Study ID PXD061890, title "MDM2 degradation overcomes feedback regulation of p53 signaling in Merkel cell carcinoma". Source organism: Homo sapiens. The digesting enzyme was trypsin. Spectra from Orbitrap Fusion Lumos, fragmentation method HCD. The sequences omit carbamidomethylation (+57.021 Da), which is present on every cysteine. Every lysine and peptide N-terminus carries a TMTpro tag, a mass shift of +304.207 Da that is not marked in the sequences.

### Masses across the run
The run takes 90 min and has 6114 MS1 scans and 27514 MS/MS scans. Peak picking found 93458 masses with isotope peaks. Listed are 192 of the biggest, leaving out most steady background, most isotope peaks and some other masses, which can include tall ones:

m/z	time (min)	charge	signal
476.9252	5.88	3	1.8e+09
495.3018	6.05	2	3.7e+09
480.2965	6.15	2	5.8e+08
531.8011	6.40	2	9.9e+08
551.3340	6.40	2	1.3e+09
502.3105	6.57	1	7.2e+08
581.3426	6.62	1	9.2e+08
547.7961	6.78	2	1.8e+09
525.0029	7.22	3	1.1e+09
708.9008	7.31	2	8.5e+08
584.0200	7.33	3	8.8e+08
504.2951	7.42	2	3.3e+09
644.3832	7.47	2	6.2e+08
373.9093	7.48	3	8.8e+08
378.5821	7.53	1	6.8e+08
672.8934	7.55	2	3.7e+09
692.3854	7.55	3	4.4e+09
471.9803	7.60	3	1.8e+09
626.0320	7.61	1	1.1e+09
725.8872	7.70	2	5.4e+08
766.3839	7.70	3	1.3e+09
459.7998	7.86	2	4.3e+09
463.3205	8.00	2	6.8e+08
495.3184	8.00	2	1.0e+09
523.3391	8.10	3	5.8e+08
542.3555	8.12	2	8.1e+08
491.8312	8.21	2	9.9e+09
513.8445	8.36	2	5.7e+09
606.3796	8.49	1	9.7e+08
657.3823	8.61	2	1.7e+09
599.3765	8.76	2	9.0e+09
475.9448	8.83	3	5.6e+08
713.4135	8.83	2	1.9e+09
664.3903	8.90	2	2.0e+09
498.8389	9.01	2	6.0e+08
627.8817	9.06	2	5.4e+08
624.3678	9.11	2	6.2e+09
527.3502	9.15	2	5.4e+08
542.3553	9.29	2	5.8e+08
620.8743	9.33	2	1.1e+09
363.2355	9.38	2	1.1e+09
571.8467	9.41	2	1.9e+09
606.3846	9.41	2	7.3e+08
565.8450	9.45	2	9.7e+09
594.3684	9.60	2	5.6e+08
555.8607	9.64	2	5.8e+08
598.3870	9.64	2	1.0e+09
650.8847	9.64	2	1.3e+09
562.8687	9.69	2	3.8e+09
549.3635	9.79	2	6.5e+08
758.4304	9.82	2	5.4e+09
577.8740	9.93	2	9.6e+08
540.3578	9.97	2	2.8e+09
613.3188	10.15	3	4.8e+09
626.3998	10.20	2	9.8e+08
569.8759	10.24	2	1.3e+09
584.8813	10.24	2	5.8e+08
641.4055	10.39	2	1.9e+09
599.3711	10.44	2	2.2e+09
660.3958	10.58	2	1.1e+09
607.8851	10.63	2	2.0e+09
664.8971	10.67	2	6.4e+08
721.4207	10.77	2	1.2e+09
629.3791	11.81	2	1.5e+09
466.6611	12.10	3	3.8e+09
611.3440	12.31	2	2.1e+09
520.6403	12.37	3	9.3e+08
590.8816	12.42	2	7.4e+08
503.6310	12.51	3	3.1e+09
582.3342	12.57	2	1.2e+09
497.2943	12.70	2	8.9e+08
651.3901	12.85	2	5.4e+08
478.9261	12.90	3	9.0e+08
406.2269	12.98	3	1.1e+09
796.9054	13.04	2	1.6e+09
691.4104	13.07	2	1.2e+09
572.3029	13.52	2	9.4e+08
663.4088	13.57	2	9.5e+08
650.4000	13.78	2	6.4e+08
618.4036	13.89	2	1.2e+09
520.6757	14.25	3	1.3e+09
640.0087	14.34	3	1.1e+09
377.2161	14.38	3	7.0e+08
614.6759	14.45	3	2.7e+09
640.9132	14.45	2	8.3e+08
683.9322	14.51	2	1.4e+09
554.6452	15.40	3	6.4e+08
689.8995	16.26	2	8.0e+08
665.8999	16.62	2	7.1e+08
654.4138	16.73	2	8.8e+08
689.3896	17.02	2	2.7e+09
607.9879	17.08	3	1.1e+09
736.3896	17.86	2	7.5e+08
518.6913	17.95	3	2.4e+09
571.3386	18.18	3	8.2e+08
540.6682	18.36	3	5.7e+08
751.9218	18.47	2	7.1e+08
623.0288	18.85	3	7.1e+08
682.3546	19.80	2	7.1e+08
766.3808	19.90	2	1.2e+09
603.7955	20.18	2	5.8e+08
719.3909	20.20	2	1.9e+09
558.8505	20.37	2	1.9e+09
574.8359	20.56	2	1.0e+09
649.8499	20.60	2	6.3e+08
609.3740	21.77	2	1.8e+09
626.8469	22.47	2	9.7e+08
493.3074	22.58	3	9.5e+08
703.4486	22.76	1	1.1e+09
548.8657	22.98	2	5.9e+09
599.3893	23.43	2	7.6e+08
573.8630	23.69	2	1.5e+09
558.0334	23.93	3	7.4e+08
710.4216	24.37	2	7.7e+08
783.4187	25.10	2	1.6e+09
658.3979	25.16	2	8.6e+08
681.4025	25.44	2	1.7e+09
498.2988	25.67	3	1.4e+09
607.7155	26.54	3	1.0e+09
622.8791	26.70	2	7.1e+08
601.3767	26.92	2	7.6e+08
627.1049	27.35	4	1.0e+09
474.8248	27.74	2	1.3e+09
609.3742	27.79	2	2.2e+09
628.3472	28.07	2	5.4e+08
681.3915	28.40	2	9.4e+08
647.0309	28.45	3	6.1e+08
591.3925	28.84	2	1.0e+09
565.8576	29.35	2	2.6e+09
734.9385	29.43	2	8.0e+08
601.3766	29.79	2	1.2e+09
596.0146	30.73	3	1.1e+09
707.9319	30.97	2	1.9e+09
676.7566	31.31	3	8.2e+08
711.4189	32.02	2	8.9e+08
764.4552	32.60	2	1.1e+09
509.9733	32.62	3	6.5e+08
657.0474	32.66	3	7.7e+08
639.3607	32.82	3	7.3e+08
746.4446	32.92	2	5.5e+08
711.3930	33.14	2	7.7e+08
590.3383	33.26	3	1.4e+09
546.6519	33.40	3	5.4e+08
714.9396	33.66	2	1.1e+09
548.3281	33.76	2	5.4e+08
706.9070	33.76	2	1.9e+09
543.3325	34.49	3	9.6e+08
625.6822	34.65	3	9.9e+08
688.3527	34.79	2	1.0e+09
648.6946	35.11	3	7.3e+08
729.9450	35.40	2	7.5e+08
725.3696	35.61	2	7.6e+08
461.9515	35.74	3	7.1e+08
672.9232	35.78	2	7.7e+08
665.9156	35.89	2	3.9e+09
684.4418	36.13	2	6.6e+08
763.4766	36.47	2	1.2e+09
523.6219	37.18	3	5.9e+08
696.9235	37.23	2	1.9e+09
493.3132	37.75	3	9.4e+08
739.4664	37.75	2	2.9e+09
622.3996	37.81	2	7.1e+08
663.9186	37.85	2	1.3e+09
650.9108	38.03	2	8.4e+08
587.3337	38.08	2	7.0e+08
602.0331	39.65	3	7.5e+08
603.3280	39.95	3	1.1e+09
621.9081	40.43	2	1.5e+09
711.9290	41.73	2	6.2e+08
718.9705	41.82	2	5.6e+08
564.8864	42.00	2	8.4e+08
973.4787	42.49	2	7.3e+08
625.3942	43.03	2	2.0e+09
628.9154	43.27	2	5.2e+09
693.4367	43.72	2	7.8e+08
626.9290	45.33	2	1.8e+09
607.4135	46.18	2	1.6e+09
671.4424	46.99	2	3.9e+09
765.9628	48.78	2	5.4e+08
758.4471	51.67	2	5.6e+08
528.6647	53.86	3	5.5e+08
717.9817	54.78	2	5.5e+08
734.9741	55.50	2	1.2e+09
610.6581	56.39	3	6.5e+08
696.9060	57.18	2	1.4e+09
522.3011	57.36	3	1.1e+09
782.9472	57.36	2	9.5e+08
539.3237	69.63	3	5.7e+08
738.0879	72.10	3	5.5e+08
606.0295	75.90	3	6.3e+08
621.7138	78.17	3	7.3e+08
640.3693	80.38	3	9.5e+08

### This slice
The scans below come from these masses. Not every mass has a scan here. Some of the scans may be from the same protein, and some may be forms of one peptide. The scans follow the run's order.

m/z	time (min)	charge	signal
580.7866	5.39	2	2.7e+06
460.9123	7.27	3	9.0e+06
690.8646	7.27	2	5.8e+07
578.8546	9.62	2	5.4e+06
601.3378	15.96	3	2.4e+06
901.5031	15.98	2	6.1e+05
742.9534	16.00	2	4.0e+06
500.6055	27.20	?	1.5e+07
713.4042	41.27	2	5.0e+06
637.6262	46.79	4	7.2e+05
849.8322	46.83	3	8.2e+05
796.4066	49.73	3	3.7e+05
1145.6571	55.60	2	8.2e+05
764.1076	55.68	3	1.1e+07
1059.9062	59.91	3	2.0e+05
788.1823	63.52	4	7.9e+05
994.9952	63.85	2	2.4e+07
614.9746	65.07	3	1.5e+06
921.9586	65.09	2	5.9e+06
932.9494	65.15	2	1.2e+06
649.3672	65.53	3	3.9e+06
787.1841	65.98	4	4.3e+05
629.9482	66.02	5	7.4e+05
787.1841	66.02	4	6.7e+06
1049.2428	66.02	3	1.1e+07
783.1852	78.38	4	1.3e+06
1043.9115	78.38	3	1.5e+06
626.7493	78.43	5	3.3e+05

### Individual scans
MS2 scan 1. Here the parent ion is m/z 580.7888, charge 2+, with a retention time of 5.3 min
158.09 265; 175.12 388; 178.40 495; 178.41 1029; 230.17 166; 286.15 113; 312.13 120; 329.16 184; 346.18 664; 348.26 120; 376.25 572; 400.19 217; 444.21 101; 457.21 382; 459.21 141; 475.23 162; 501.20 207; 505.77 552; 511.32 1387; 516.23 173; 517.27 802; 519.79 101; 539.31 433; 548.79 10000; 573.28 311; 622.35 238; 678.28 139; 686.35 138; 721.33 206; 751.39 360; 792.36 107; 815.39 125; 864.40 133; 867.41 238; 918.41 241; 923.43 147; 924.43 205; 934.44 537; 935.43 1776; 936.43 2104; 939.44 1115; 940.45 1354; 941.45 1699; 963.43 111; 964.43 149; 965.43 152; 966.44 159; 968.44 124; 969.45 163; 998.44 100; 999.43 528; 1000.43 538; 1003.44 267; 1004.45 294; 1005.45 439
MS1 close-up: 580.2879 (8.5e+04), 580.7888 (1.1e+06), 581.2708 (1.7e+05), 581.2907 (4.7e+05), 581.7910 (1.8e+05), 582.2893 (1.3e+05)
First choice: AYM[Oxidation]ENGR [99%]
Peak annotations:
175.12  y1
346.18  y3
475.23  y4
376.25  b1
539.31  b2
686.35  b3
815.39  b4
158.09  y1-NH3
329.16  y3-NH3
457.21  y4-H2O
721.33  y6-CH4SO
622.35  b3-CH4SO
751.39  b4-CH4SO
968.44  b6-H2O
348.26  a1
511.32  a2
548.79  precursor-CH4SO^2+

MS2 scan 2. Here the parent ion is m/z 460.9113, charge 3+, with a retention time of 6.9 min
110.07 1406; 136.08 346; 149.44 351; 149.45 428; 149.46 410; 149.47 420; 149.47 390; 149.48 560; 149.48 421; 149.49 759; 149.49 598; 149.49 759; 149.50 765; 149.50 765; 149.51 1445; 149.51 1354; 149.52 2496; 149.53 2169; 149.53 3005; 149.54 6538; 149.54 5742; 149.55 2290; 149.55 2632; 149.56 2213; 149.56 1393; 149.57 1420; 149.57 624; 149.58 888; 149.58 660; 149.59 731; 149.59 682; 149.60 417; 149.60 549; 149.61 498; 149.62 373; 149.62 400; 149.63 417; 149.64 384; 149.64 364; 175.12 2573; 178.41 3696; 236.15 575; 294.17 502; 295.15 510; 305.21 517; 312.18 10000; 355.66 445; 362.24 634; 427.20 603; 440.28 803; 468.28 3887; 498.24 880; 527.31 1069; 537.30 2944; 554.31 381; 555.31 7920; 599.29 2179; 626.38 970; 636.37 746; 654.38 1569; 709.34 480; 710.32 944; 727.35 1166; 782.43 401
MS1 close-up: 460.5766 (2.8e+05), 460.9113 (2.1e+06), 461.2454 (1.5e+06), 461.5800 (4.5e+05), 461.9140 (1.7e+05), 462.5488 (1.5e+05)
First choice: YSVQTADHR [99%]
Peak annotations:
175.12  y1
312.18  y2
427.20  y3
498.24  y4
599.29  y5
727.35  y6
468.28  b1
555.31  b2
654.38  b3
782.43  b4
294.17  y2-H2O
295.15  y2-NH3
709.34  y6-H2O
710.32  y6-NH3
355.66  y6-NH3^2+
537.30  b2-H2O
636.37  b3-H2O
440.28  a1
527.31  a2
626.38  a3
110.07  H immonium
136.08  Y immonium
305.21  whole tag

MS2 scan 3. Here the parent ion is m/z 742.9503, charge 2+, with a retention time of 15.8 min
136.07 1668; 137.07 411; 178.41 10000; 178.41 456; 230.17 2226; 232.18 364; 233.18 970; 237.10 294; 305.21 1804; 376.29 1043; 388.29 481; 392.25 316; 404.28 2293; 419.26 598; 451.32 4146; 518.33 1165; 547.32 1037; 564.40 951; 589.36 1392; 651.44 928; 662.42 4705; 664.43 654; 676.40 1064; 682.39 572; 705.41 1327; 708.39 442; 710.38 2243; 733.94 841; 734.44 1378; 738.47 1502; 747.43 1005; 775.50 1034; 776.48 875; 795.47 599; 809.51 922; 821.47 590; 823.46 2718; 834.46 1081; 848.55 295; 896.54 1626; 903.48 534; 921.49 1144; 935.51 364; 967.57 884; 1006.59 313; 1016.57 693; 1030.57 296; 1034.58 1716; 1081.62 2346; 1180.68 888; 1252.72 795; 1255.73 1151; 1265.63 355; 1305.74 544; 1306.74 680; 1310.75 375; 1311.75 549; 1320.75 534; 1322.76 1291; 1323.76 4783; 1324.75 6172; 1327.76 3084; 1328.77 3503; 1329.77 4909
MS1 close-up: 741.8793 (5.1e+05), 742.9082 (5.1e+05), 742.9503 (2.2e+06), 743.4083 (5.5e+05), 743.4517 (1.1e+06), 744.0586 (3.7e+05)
First choice: VNASASSLK [99%]
Peak annotations:
451.32  y1
564.40  y2
651.44  y3
738.47  y4
809.51  y5
896.54  y6
967.57  y7
1081.62  y8
404.28  b1
518.33  b2
589.36  b3
676.40  b4
747.43  b5
834.46  b6
921.49  b7
1034.58  b8
903.48  b7-H2O
1016.57  b8-H2O
376.29  a1
1006.59  a8
733.94  precursor-H2O^2+
734.44  precursor-NH3^2+
305.21  whole tag

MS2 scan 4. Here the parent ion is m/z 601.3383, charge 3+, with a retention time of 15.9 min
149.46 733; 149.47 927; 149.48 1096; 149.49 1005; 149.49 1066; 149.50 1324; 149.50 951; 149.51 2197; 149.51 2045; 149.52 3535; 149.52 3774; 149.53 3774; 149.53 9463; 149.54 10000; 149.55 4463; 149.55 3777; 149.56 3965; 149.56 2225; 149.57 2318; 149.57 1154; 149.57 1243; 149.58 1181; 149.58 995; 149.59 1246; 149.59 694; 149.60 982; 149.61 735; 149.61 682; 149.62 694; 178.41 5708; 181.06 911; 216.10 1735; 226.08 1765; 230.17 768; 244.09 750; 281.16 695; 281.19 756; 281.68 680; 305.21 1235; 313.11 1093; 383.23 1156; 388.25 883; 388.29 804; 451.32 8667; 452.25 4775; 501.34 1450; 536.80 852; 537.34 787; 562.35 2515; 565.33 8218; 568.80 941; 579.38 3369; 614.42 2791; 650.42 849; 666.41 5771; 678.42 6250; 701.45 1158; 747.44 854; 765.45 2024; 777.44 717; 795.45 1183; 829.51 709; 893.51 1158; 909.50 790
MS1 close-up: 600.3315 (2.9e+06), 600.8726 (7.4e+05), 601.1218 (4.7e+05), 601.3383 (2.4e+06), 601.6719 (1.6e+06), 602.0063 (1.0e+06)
First choice: M[Oxidation]LLSQNESQK [99%]
Peak annotations:
451.32  y1
579.38  y2
666.41  y3
795.45  y4
909.50  y5
452.25  b1
565.33  b2
678.42  b3
765.45  b4
893.51  b5
562.35  y2-NH3
281.68  y2-NH3^2+
777.44  y4-H2O
501.34  b2-CH4SO
614.42  b3-CH4SO
701.45  b4-CH4SO
747.44  b4-H2O
829.51  b5-CH4SO
537.34  a2
650.42  a3
305.21  whole tag

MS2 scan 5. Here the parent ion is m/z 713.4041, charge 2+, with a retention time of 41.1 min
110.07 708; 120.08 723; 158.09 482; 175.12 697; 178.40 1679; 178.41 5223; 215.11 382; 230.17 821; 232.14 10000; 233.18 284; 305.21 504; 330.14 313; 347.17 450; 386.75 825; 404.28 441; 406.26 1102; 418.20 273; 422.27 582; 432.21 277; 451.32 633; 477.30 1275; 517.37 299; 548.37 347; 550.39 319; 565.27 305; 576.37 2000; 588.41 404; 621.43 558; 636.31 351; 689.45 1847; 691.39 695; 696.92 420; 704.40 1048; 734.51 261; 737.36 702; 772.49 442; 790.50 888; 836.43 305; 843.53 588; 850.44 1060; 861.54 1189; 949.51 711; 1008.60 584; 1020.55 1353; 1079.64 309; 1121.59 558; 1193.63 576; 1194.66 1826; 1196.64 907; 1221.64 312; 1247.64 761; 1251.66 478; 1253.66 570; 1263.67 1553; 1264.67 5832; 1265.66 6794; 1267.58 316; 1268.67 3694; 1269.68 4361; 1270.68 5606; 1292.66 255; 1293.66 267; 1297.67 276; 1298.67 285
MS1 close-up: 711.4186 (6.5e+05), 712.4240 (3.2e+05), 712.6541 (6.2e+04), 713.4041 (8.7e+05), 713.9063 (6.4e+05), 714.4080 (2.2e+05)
First choice: TAVLTAFAN[Deamidated]GR [99%]
Peak annotations:
175.12  y1
232.14  y2
347.17  y3
418.20  y4
565.27  y5
636.31  y6
737.36  y7
850.44  y8
949.51  y9
1020.55  y10
406.26  b1
477.30  b2
576.37  b3
689.45  b4
790.50  b5
861.54  b6
1008.60  b7
1079.64  b8
1194.66  b9
158.09  y1-NH3
215.11  y2-NH3
330.14  y3-NH3
772.49  b5-H2O
843.53  b6-H2O
548.37  a3
704.40  precursor-H2O^2+
120.08  F immonium
305.21  whole tag

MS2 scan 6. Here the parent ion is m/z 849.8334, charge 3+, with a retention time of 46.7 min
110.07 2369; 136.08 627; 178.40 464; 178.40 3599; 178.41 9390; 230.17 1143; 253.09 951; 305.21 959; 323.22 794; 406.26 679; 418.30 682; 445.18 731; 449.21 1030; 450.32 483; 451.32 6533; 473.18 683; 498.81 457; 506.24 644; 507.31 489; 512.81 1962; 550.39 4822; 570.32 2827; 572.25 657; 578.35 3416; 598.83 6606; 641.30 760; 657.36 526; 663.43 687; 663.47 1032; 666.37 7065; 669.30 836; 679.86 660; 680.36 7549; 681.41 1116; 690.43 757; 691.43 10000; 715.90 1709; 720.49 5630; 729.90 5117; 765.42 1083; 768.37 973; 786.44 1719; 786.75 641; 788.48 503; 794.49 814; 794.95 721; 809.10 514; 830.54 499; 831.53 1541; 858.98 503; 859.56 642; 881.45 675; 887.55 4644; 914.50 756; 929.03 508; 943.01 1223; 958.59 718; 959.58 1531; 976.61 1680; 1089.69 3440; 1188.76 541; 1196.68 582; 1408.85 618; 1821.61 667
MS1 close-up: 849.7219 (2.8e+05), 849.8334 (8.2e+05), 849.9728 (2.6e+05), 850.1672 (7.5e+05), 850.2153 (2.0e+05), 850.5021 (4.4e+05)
First choice: TTAIPVHDGYVLQQGIVK [99%]
Peak annotations:
451.32  y1
550.39  y2
663.47  y3
720.49  y4
976.61  y6
1089.69  y7
1188.76  y8
1408.85  y10
929.03  y14^2+
406.26  b1
507.31  b2
578.35  b3
691.43  b4
788.48  b5
887.55  b6
512.81  b7^2+
570.32  b8^2+
598.83  b9^2+
680.36  b10^2+
729.90  b11^2+
786.44  b12^2+
914.50  b14^2+
943.01  b15^2+
831.53  y5-NH3
959.58  y6-NH3
663.43  a4
859.56  a6
253.09  HD internal
449.21  PVHD internal
473.18  HDGY internal
506.24  PVHDG internal
669.30  PVHDGY internal
110.07  H immonium
136.08  Y immonium
305.21  whole tag

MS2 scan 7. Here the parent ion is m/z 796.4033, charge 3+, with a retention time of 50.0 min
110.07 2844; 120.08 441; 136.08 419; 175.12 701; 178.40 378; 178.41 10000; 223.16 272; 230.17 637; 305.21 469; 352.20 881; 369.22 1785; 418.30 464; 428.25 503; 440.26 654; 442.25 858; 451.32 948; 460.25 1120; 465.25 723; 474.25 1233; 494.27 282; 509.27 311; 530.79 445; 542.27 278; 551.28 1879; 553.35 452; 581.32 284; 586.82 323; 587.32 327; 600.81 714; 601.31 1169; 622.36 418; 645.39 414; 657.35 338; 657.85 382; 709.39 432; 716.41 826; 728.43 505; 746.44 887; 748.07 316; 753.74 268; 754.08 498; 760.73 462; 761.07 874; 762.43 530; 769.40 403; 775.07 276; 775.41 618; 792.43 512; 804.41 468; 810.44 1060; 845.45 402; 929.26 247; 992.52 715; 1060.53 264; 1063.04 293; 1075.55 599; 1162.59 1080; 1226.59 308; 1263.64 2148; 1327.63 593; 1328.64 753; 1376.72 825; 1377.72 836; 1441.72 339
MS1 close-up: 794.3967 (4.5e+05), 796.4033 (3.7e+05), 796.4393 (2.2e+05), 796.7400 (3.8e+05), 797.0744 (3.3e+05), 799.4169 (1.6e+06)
First choice: GM[Oxidation]LSTHLTSM[Oxidation]FEYLAPPR [90%]
Peak annotations:
175.12  y1
369.22  y3
440.26  y4
553.35  y5
716.41  y6
845.45  y7
992.52  y8
1226.59  y10
1327.63  y11
509.27  b2
622.36  b3
709.39  b4
810.44  b5
474.25  b6^2+
530.79  b7^2+
581.32  b8^2+
352.20  y3-NH3
1075.55  y9-CH4SO
1162.59  y10-CH4SO
1263.64  y11-CH4SO
1376.72  y12-CH4SO
645.39  b4-CH4SO
746.44  b5-CH4SO
792.43  b5-H2O
465.25  b6-H2O^2+
775.07  precursor-CH4SO^3+
110.07  H immonium
120.08  F immonium
136.08  Y immonium
305.21  whole tag
775.41  precursor-CH4SO^3+ iso1
1328.64  y11 iso1
1377.72  y12-CH4SO iso1

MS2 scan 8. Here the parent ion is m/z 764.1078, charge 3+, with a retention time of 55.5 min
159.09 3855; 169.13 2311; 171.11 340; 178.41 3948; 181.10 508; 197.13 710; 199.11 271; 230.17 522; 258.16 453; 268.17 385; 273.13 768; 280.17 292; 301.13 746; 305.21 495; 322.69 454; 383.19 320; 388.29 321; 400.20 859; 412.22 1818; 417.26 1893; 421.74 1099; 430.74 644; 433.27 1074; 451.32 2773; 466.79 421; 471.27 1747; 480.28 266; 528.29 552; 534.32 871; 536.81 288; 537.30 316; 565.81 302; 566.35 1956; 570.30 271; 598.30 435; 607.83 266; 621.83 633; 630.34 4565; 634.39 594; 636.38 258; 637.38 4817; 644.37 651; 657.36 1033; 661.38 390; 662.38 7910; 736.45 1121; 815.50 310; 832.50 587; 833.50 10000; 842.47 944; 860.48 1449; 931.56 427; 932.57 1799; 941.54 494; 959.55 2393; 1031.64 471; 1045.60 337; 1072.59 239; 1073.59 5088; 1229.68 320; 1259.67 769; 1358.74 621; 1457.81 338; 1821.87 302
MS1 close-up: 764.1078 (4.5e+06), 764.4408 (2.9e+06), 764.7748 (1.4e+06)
First choice: QTQPTVNWVVPVADK [99%]
Peak annotations:
451.32  y1
566.35  y2
637.38  y3
736.45  y4
833.50  y5
417.26  y5^2+
932.57  y6
466.79  y6^2+
1031.64  y7
433.27  b1
534.32  b2
662.38  b3
860.48  b5
959.55  b6
1073.59  b7
1259.67  b8
1358.74  b9
1457.81  b10
815.50  y5-H2O
644.37  b3-H2O
842.47  b5-H2O
941.54  b6-H2O
634.39  a3
931.56  a6
1045.60  a7
169.13  VP-CO internal
171.11  VA internal
181.10  PT-H2O internal
197.13  VP internal
199.11  PT internal
268.17  PVA internal
273.13  NW-CO internal
301.13  NW internal
383.19  PVAD internal
400.20  VNW internal
412.22  PTVN internal
598.30  PTVNW internal
159.09  W immonium
305.21  whole tag

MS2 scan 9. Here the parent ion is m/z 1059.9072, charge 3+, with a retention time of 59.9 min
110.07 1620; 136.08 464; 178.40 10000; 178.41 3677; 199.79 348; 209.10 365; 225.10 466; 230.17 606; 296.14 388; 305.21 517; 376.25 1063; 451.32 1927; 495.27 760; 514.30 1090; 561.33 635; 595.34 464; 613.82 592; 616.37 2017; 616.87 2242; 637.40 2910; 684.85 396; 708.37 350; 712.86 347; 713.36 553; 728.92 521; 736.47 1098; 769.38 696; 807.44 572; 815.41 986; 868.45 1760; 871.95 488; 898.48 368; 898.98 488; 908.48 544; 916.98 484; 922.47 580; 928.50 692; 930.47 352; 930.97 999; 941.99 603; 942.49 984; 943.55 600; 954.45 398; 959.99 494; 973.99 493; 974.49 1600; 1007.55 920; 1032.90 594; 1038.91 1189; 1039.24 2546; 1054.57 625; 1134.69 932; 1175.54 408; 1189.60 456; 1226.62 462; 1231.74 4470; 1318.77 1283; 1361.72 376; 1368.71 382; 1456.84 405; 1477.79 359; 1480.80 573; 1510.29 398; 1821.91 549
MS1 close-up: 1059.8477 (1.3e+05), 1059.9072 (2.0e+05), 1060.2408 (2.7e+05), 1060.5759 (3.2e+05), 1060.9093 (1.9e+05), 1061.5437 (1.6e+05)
First choice: AGQM[Oxidation]VTVW[Dioxidation]AAGAGVAHSPPSTLVWK [85%]; else something else [15%]
Peak annotations:
451.32  y1
637.40  y2
736.47  y3
1134.69  y7
1231.74  y8
616.37  y8^2+
1318.77  y9
376.25  b1
561.33  b3
708.37  b4
807.44  b5
908.48  b6
1007.55  b7
930.47  b16^2+
973.99  b17^2+
943.55  b7-CH4SO
296.14  AHS internal
595.34  PPSTLV internal
110.07  H immonium
305.21  whole tag
616.87  y8^2+ iso1

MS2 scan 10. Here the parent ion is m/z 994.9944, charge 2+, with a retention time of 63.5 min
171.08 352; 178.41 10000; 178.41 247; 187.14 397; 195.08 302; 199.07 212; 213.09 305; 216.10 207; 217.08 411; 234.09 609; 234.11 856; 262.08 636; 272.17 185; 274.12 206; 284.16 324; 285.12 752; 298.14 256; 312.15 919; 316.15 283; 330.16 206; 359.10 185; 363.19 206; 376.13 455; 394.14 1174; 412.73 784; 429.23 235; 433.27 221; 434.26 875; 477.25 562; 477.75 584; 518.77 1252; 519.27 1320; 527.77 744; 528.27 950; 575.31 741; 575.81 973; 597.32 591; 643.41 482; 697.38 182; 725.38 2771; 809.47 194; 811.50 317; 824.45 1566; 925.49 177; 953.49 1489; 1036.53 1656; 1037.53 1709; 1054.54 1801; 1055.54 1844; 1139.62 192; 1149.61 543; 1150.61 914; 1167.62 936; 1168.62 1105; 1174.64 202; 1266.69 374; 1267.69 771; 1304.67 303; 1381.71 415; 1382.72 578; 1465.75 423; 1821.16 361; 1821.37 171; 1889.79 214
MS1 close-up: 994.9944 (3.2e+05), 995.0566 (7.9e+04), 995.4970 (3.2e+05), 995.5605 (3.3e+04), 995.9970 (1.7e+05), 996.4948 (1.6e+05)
First choice: unidentified

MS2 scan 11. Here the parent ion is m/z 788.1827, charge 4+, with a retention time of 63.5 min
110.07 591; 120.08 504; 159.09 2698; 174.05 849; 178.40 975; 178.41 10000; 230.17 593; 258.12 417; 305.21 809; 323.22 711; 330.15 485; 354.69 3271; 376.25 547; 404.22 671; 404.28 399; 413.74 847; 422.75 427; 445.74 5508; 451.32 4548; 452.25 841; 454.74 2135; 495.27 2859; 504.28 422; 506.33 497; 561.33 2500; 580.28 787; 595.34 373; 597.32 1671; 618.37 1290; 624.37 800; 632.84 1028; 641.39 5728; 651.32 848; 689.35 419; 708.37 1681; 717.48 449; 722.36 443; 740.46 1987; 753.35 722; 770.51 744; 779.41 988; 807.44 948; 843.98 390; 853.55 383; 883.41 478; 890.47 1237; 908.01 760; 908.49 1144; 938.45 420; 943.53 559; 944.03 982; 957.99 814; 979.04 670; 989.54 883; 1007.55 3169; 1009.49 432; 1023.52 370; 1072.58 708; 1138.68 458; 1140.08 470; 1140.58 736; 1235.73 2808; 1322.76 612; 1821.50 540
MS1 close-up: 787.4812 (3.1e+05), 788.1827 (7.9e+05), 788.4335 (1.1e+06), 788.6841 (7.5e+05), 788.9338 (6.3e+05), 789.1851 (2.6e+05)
Against scan 9, this peptide measures about 28.00 Da lighter. The peaks in common include that scan's b1, b3, b4, b5, b7 and y1.
First choice: AGQM[Oxidation]VTVWAAGAGVAHSPPSTLVW[Trp->Kynurenin]K [90%]
Peak annotations:
451.32  y1
641.39  y2
740.46  y3
853.55  y4
1138.68  y7
1235.73  y8
618.37  y8^2+
1322.76  y9
843.98  y13^2+
908.01  y15^2+
943.53  y16^2+
979.04  y17^2+
376.25  b1
561.33  b3
708.37  b4
807.44  b5
1007.55  b7
957.99  b17^2+
624.37  y2-NH3
890.47  b6-H2O
989.54  b7-H2O
1140.08  b21-H2O^2+
1140.58  b21-NH3^2+
258.12  WA internal
504.28  TLVW[Trp->Kynurenin] internal
595.34  PPSTLV internal
110.07  H immonium
159.09  W immonium
305.21  whole tag

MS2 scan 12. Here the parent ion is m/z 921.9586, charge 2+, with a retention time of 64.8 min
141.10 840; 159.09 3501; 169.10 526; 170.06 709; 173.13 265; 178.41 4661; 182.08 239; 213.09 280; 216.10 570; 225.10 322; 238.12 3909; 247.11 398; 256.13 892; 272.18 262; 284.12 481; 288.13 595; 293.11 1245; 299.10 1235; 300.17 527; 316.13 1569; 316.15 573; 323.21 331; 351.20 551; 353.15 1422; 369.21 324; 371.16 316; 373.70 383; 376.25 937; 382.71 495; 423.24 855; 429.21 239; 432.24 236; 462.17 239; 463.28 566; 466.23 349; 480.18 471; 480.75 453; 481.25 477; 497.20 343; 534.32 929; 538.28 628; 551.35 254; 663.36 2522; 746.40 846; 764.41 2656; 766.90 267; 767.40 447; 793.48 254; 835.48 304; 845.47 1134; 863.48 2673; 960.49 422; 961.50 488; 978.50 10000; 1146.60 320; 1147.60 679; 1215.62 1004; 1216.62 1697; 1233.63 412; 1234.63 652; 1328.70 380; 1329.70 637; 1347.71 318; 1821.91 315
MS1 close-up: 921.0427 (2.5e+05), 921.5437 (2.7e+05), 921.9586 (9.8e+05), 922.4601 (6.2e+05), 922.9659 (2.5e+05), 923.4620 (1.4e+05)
First choice: ASAETVDPASLWEY [99%]
Peak annotations:
182.08  y1
497.20  y3
376.25  b1
463.28  b2
534.32  b3
663.36  b4
764.41  b5
863.48  b6
978.50  b7
1146.60  b9
1233.63  b10
293.11  y2-H2O
746.40  b5-H2O
845.47  b6-H2O
960.49  b7-H2O
1215.62  b10-H2O
1328.70  b11-H2O
835.48  a6
141.10  PA-CO internal
169.10  PA internal
213.09  DP internal
238.12  PAS-H2O internal
256.13  PAS internal
272.18  LW-CO internal
284.12  DPA internal
288.13  WE-CO internal
300.17  LW internal
316.13  WE internal
316.15  TVD internal
369.21  PASL internal
371.16  DPAS internal
429.21  LWE internal
159.09  W immonium
961.50  b7-H2O iso1

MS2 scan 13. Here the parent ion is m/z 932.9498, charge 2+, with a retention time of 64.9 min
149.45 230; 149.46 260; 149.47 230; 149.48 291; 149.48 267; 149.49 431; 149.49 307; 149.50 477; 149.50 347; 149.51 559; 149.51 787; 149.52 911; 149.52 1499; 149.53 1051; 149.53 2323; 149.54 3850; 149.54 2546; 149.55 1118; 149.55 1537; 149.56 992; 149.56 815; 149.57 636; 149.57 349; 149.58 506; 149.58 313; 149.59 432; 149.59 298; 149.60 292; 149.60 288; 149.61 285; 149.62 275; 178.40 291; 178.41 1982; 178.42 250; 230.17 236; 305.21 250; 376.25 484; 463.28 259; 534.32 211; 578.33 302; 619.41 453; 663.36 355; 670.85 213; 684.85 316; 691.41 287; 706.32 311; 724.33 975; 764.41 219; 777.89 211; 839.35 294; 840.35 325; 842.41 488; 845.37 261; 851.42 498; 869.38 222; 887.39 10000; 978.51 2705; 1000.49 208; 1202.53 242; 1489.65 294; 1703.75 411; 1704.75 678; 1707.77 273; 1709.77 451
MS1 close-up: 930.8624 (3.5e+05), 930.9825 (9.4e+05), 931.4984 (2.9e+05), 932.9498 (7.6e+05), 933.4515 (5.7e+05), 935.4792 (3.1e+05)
First choice: ASAETVDPASLWEY, carrying a sodium ion in place of a proton (+21.982 Da) at an undetermined site [40%]; else something else [60%]
Peak annotations:
887.39  y7
1202.53  y10
1489.65  y13
376.25  b1
463.28  b2
534.32  b3
663.36  b4
764.41  b5
978.51  b7
869.38  y7-H2O
706.32  PASLWE[Cation:Na] internal
305.21  whole tag

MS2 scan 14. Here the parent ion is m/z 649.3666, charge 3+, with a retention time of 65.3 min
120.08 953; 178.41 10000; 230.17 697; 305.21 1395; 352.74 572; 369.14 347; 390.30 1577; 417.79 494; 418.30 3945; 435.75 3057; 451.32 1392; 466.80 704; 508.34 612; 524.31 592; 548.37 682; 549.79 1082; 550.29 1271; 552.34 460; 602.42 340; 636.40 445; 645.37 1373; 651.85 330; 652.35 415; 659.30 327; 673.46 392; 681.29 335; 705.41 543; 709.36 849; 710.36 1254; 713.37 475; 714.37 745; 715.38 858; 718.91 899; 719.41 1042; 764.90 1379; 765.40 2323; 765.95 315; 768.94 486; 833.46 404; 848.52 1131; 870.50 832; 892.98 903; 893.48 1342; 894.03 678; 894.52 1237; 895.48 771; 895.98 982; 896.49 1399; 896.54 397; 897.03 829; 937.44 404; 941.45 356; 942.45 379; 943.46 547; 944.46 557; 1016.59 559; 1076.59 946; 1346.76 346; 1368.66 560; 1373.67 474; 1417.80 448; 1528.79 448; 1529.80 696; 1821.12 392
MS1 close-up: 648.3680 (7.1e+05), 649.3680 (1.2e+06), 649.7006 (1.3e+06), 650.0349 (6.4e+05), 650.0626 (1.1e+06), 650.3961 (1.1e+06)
First choice: unidentified

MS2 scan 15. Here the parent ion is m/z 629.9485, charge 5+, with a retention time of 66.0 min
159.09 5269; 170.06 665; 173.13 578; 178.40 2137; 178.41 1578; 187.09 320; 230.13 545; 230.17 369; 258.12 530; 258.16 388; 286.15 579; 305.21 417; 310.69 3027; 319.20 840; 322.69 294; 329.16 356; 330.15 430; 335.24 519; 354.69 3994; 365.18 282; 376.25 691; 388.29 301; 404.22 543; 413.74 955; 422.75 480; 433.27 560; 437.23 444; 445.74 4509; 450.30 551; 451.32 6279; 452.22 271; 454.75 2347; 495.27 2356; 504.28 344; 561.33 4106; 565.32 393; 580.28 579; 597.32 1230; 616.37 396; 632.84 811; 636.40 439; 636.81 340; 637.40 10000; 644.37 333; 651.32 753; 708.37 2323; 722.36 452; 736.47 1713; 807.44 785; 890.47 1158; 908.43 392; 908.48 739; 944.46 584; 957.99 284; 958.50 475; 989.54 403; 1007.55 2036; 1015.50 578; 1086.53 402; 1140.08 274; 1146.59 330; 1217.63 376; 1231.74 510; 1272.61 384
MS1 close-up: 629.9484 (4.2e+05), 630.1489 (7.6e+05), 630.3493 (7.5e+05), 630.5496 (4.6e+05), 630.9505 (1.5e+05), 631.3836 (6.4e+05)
Compared with scan 11, this peptide measures about 4.00 Da lighter. Shared peaks include scan 11's b1, b3, b4, b5, b7, b17^2+ and y1. Moved by the same mass, divided by the ion's charge: scan 11's y2 to 637.40, y3 to 736.47, y8 to 1231.74, y8^2+ to 616.37.
First choice: AGQM[Oxidation]VTVWAAGAGVAHSPPSTLVWK [90%]
Peak annotations:
451.32  y1
637.40  y2
319.20  y2^2+
736.47  y3
1231.74  y8
616.37  y8^2+
376.25  b1
433.27  b2
561.33  b3
708.37  b4
807.44  b5
908.48  b6
1007.55  b7
957.99  b17^2+
310.69  y2-NH3^2+
644.37  b4-CH4SO
890.47  b6-H2O
989.54  b7-H2O
1140.08  b21-H2O^2+
230.13  WA-CO internal
258.12  WA internal
258.16  VW-CO internal
286.15  VW internal
329.16  WAA internal
159.09  W immonium
305.21  whole tag
958.50  b17^2+ iso1

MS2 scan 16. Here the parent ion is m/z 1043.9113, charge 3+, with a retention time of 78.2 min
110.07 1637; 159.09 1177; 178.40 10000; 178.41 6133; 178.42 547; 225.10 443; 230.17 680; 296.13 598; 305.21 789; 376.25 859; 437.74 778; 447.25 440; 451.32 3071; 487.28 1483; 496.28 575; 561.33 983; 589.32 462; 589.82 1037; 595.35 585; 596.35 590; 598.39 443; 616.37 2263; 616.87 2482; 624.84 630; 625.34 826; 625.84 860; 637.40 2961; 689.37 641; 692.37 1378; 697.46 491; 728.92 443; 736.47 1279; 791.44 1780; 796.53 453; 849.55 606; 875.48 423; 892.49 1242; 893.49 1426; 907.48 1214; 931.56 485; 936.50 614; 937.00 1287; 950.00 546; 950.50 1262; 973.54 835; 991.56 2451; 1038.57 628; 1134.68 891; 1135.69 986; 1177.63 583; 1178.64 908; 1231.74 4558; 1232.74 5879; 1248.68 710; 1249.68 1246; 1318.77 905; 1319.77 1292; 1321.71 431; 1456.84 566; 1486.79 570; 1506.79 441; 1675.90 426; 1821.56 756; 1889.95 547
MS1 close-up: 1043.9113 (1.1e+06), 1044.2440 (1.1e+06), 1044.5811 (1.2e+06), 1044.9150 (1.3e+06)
Relative to scan 15, this peptide measures about 15.99 Da lighter. Recurring here: that scan's b1, b3, y1, y2, y3, y8 and y8^2+. Shifted by that mass, divided by the ion's charge: scan 15's b4 to 692.37, b5 to 791.44, b6 to 892.49, b7 to 991.56, b17^2+ to 950.00.
First choice: AGQMVTVWAAGAGVAHSPPSTLVWK [99%]
Peak annotations:
451.32  y1
637.40  y2
736.47  y3
849.55  y4
1134.68  y7
1231.74  y8
616.37  y8^2+
1318.77  y9
376.25  b1
561.33  b3
692.37  b4
791.44  b5
892.49  b6
991.56  b7
1177.63  b8
1248.68  b9
950.00  b17^2+
973.54  b7-H2O
296.13  AHS internal
496.28  PPSTL internal
595.35  PPSTLV internal
110.07  H immonium
159.09  W immonium
305.21  whole tag
616.87  y8^2+ iso1
1135.69  y7 iso1
1232.74  y8 iso1
1319.77  y9 iso1

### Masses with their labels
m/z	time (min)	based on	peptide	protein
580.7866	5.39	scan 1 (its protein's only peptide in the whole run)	AYM[Oxidation]ENGR	PM20D2 (rests on one peptide)
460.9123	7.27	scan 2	YSVQTADHR	FSCN1
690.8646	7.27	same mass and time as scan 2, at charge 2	YSVQTADHR	FSCN1
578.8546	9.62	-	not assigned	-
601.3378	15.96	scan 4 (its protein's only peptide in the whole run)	M[Oxidation]LLSQNESQK	C18orf21 (rests on one peptide)
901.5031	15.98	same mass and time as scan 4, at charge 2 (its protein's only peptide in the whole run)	M[Oxidation]LLSQNESQK	C18orf21 (rests on one peptide)
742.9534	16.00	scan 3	VNASASSLK	FSCN1
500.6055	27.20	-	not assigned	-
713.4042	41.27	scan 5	TAVLTAFAN[Deamidated]GR	ACTL6A (or a close relative)
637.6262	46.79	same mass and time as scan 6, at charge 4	TTAIPVHDGYVLQQGIVK	ACTL6A (or a close relative)
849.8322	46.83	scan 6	TTAIPVHDGYVLQQGIVK	ACTL6A (or a close relative)
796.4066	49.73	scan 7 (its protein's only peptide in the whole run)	GM[Oxidation]LSTHLTSM[Oxidation]FEYLAPPR	CDK9 (rests on one peptide)
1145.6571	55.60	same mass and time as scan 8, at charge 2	QTQPTVNWVVPVADK	EPS15L1
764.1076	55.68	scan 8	QTQPTVNWVVPVADK	EPS15L1
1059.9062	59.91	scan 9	AGQM[Oxidation]VTVW[Dioxidation]AAGAGVAHSPPSTLVWK	LMNB2
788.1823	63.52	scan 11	AGQM[Oxidation]VTVWAAGAGVAHSPPSTLVW[Trp->Kynurenin]K	LMNB2
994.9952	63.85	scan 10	not assigned	-
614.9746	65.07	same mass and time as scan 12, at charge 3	ASAETVDPASLWEY	FSCN1
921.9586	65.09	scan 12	ASAETVDPASLWEY	FSCN1
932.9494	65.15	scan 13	ASAETVDPASLWEY, carrying a sodium ion in place of a proton (+21.982 Da) at an undetermined site (only a guess)	FSCN1, if the peptide is right
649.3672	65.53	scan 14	not assigned	-
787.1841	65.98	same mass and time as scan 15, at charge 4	AGQM[Oxidation]VTVWAAGAGVAHSPPSTLVWK	LMNB2
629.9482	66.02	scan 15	AGQM[Oxidation]VTVWAAGAGVAHSPPSTLVWK	LMNB2
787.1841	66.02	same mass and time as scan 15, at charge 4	AGQM[Oxidation]VTVWAAGAGVAHSPPSTLVWK	LMNB2
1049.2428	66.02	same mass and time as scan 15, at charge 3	AGQM[Oxidation]VTVWAAGAGVAHSPPSTLVWK	LMNB2
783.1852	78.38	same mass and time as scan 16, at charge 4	AGQMVTVWAAGAGVAHSPPSTLVWK	LMNB2
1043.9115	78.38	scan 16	AGQMVTVWAAGAGVAHSPPSTLVWK	LMNB2
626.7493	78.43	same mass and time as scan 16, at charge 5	AGQMVTVWAAGAGVAHSPPSTLVWK	LMNB2

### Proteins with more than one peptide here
- Scans 2, 3 and 12: 3 peptides of Fascin (FSCN1, Q16658). These scans cover residues 33-41, 186-194 and 480-493 of its 493 residues. Scan 13 may belong here too.
- Scans 5 and 6: 2 peptides of Actin-like protein 6A (ACTL6A, O96019). These scans cover residues 154-164 and 177-194 of its 429 residues. Each could also come from a close relative.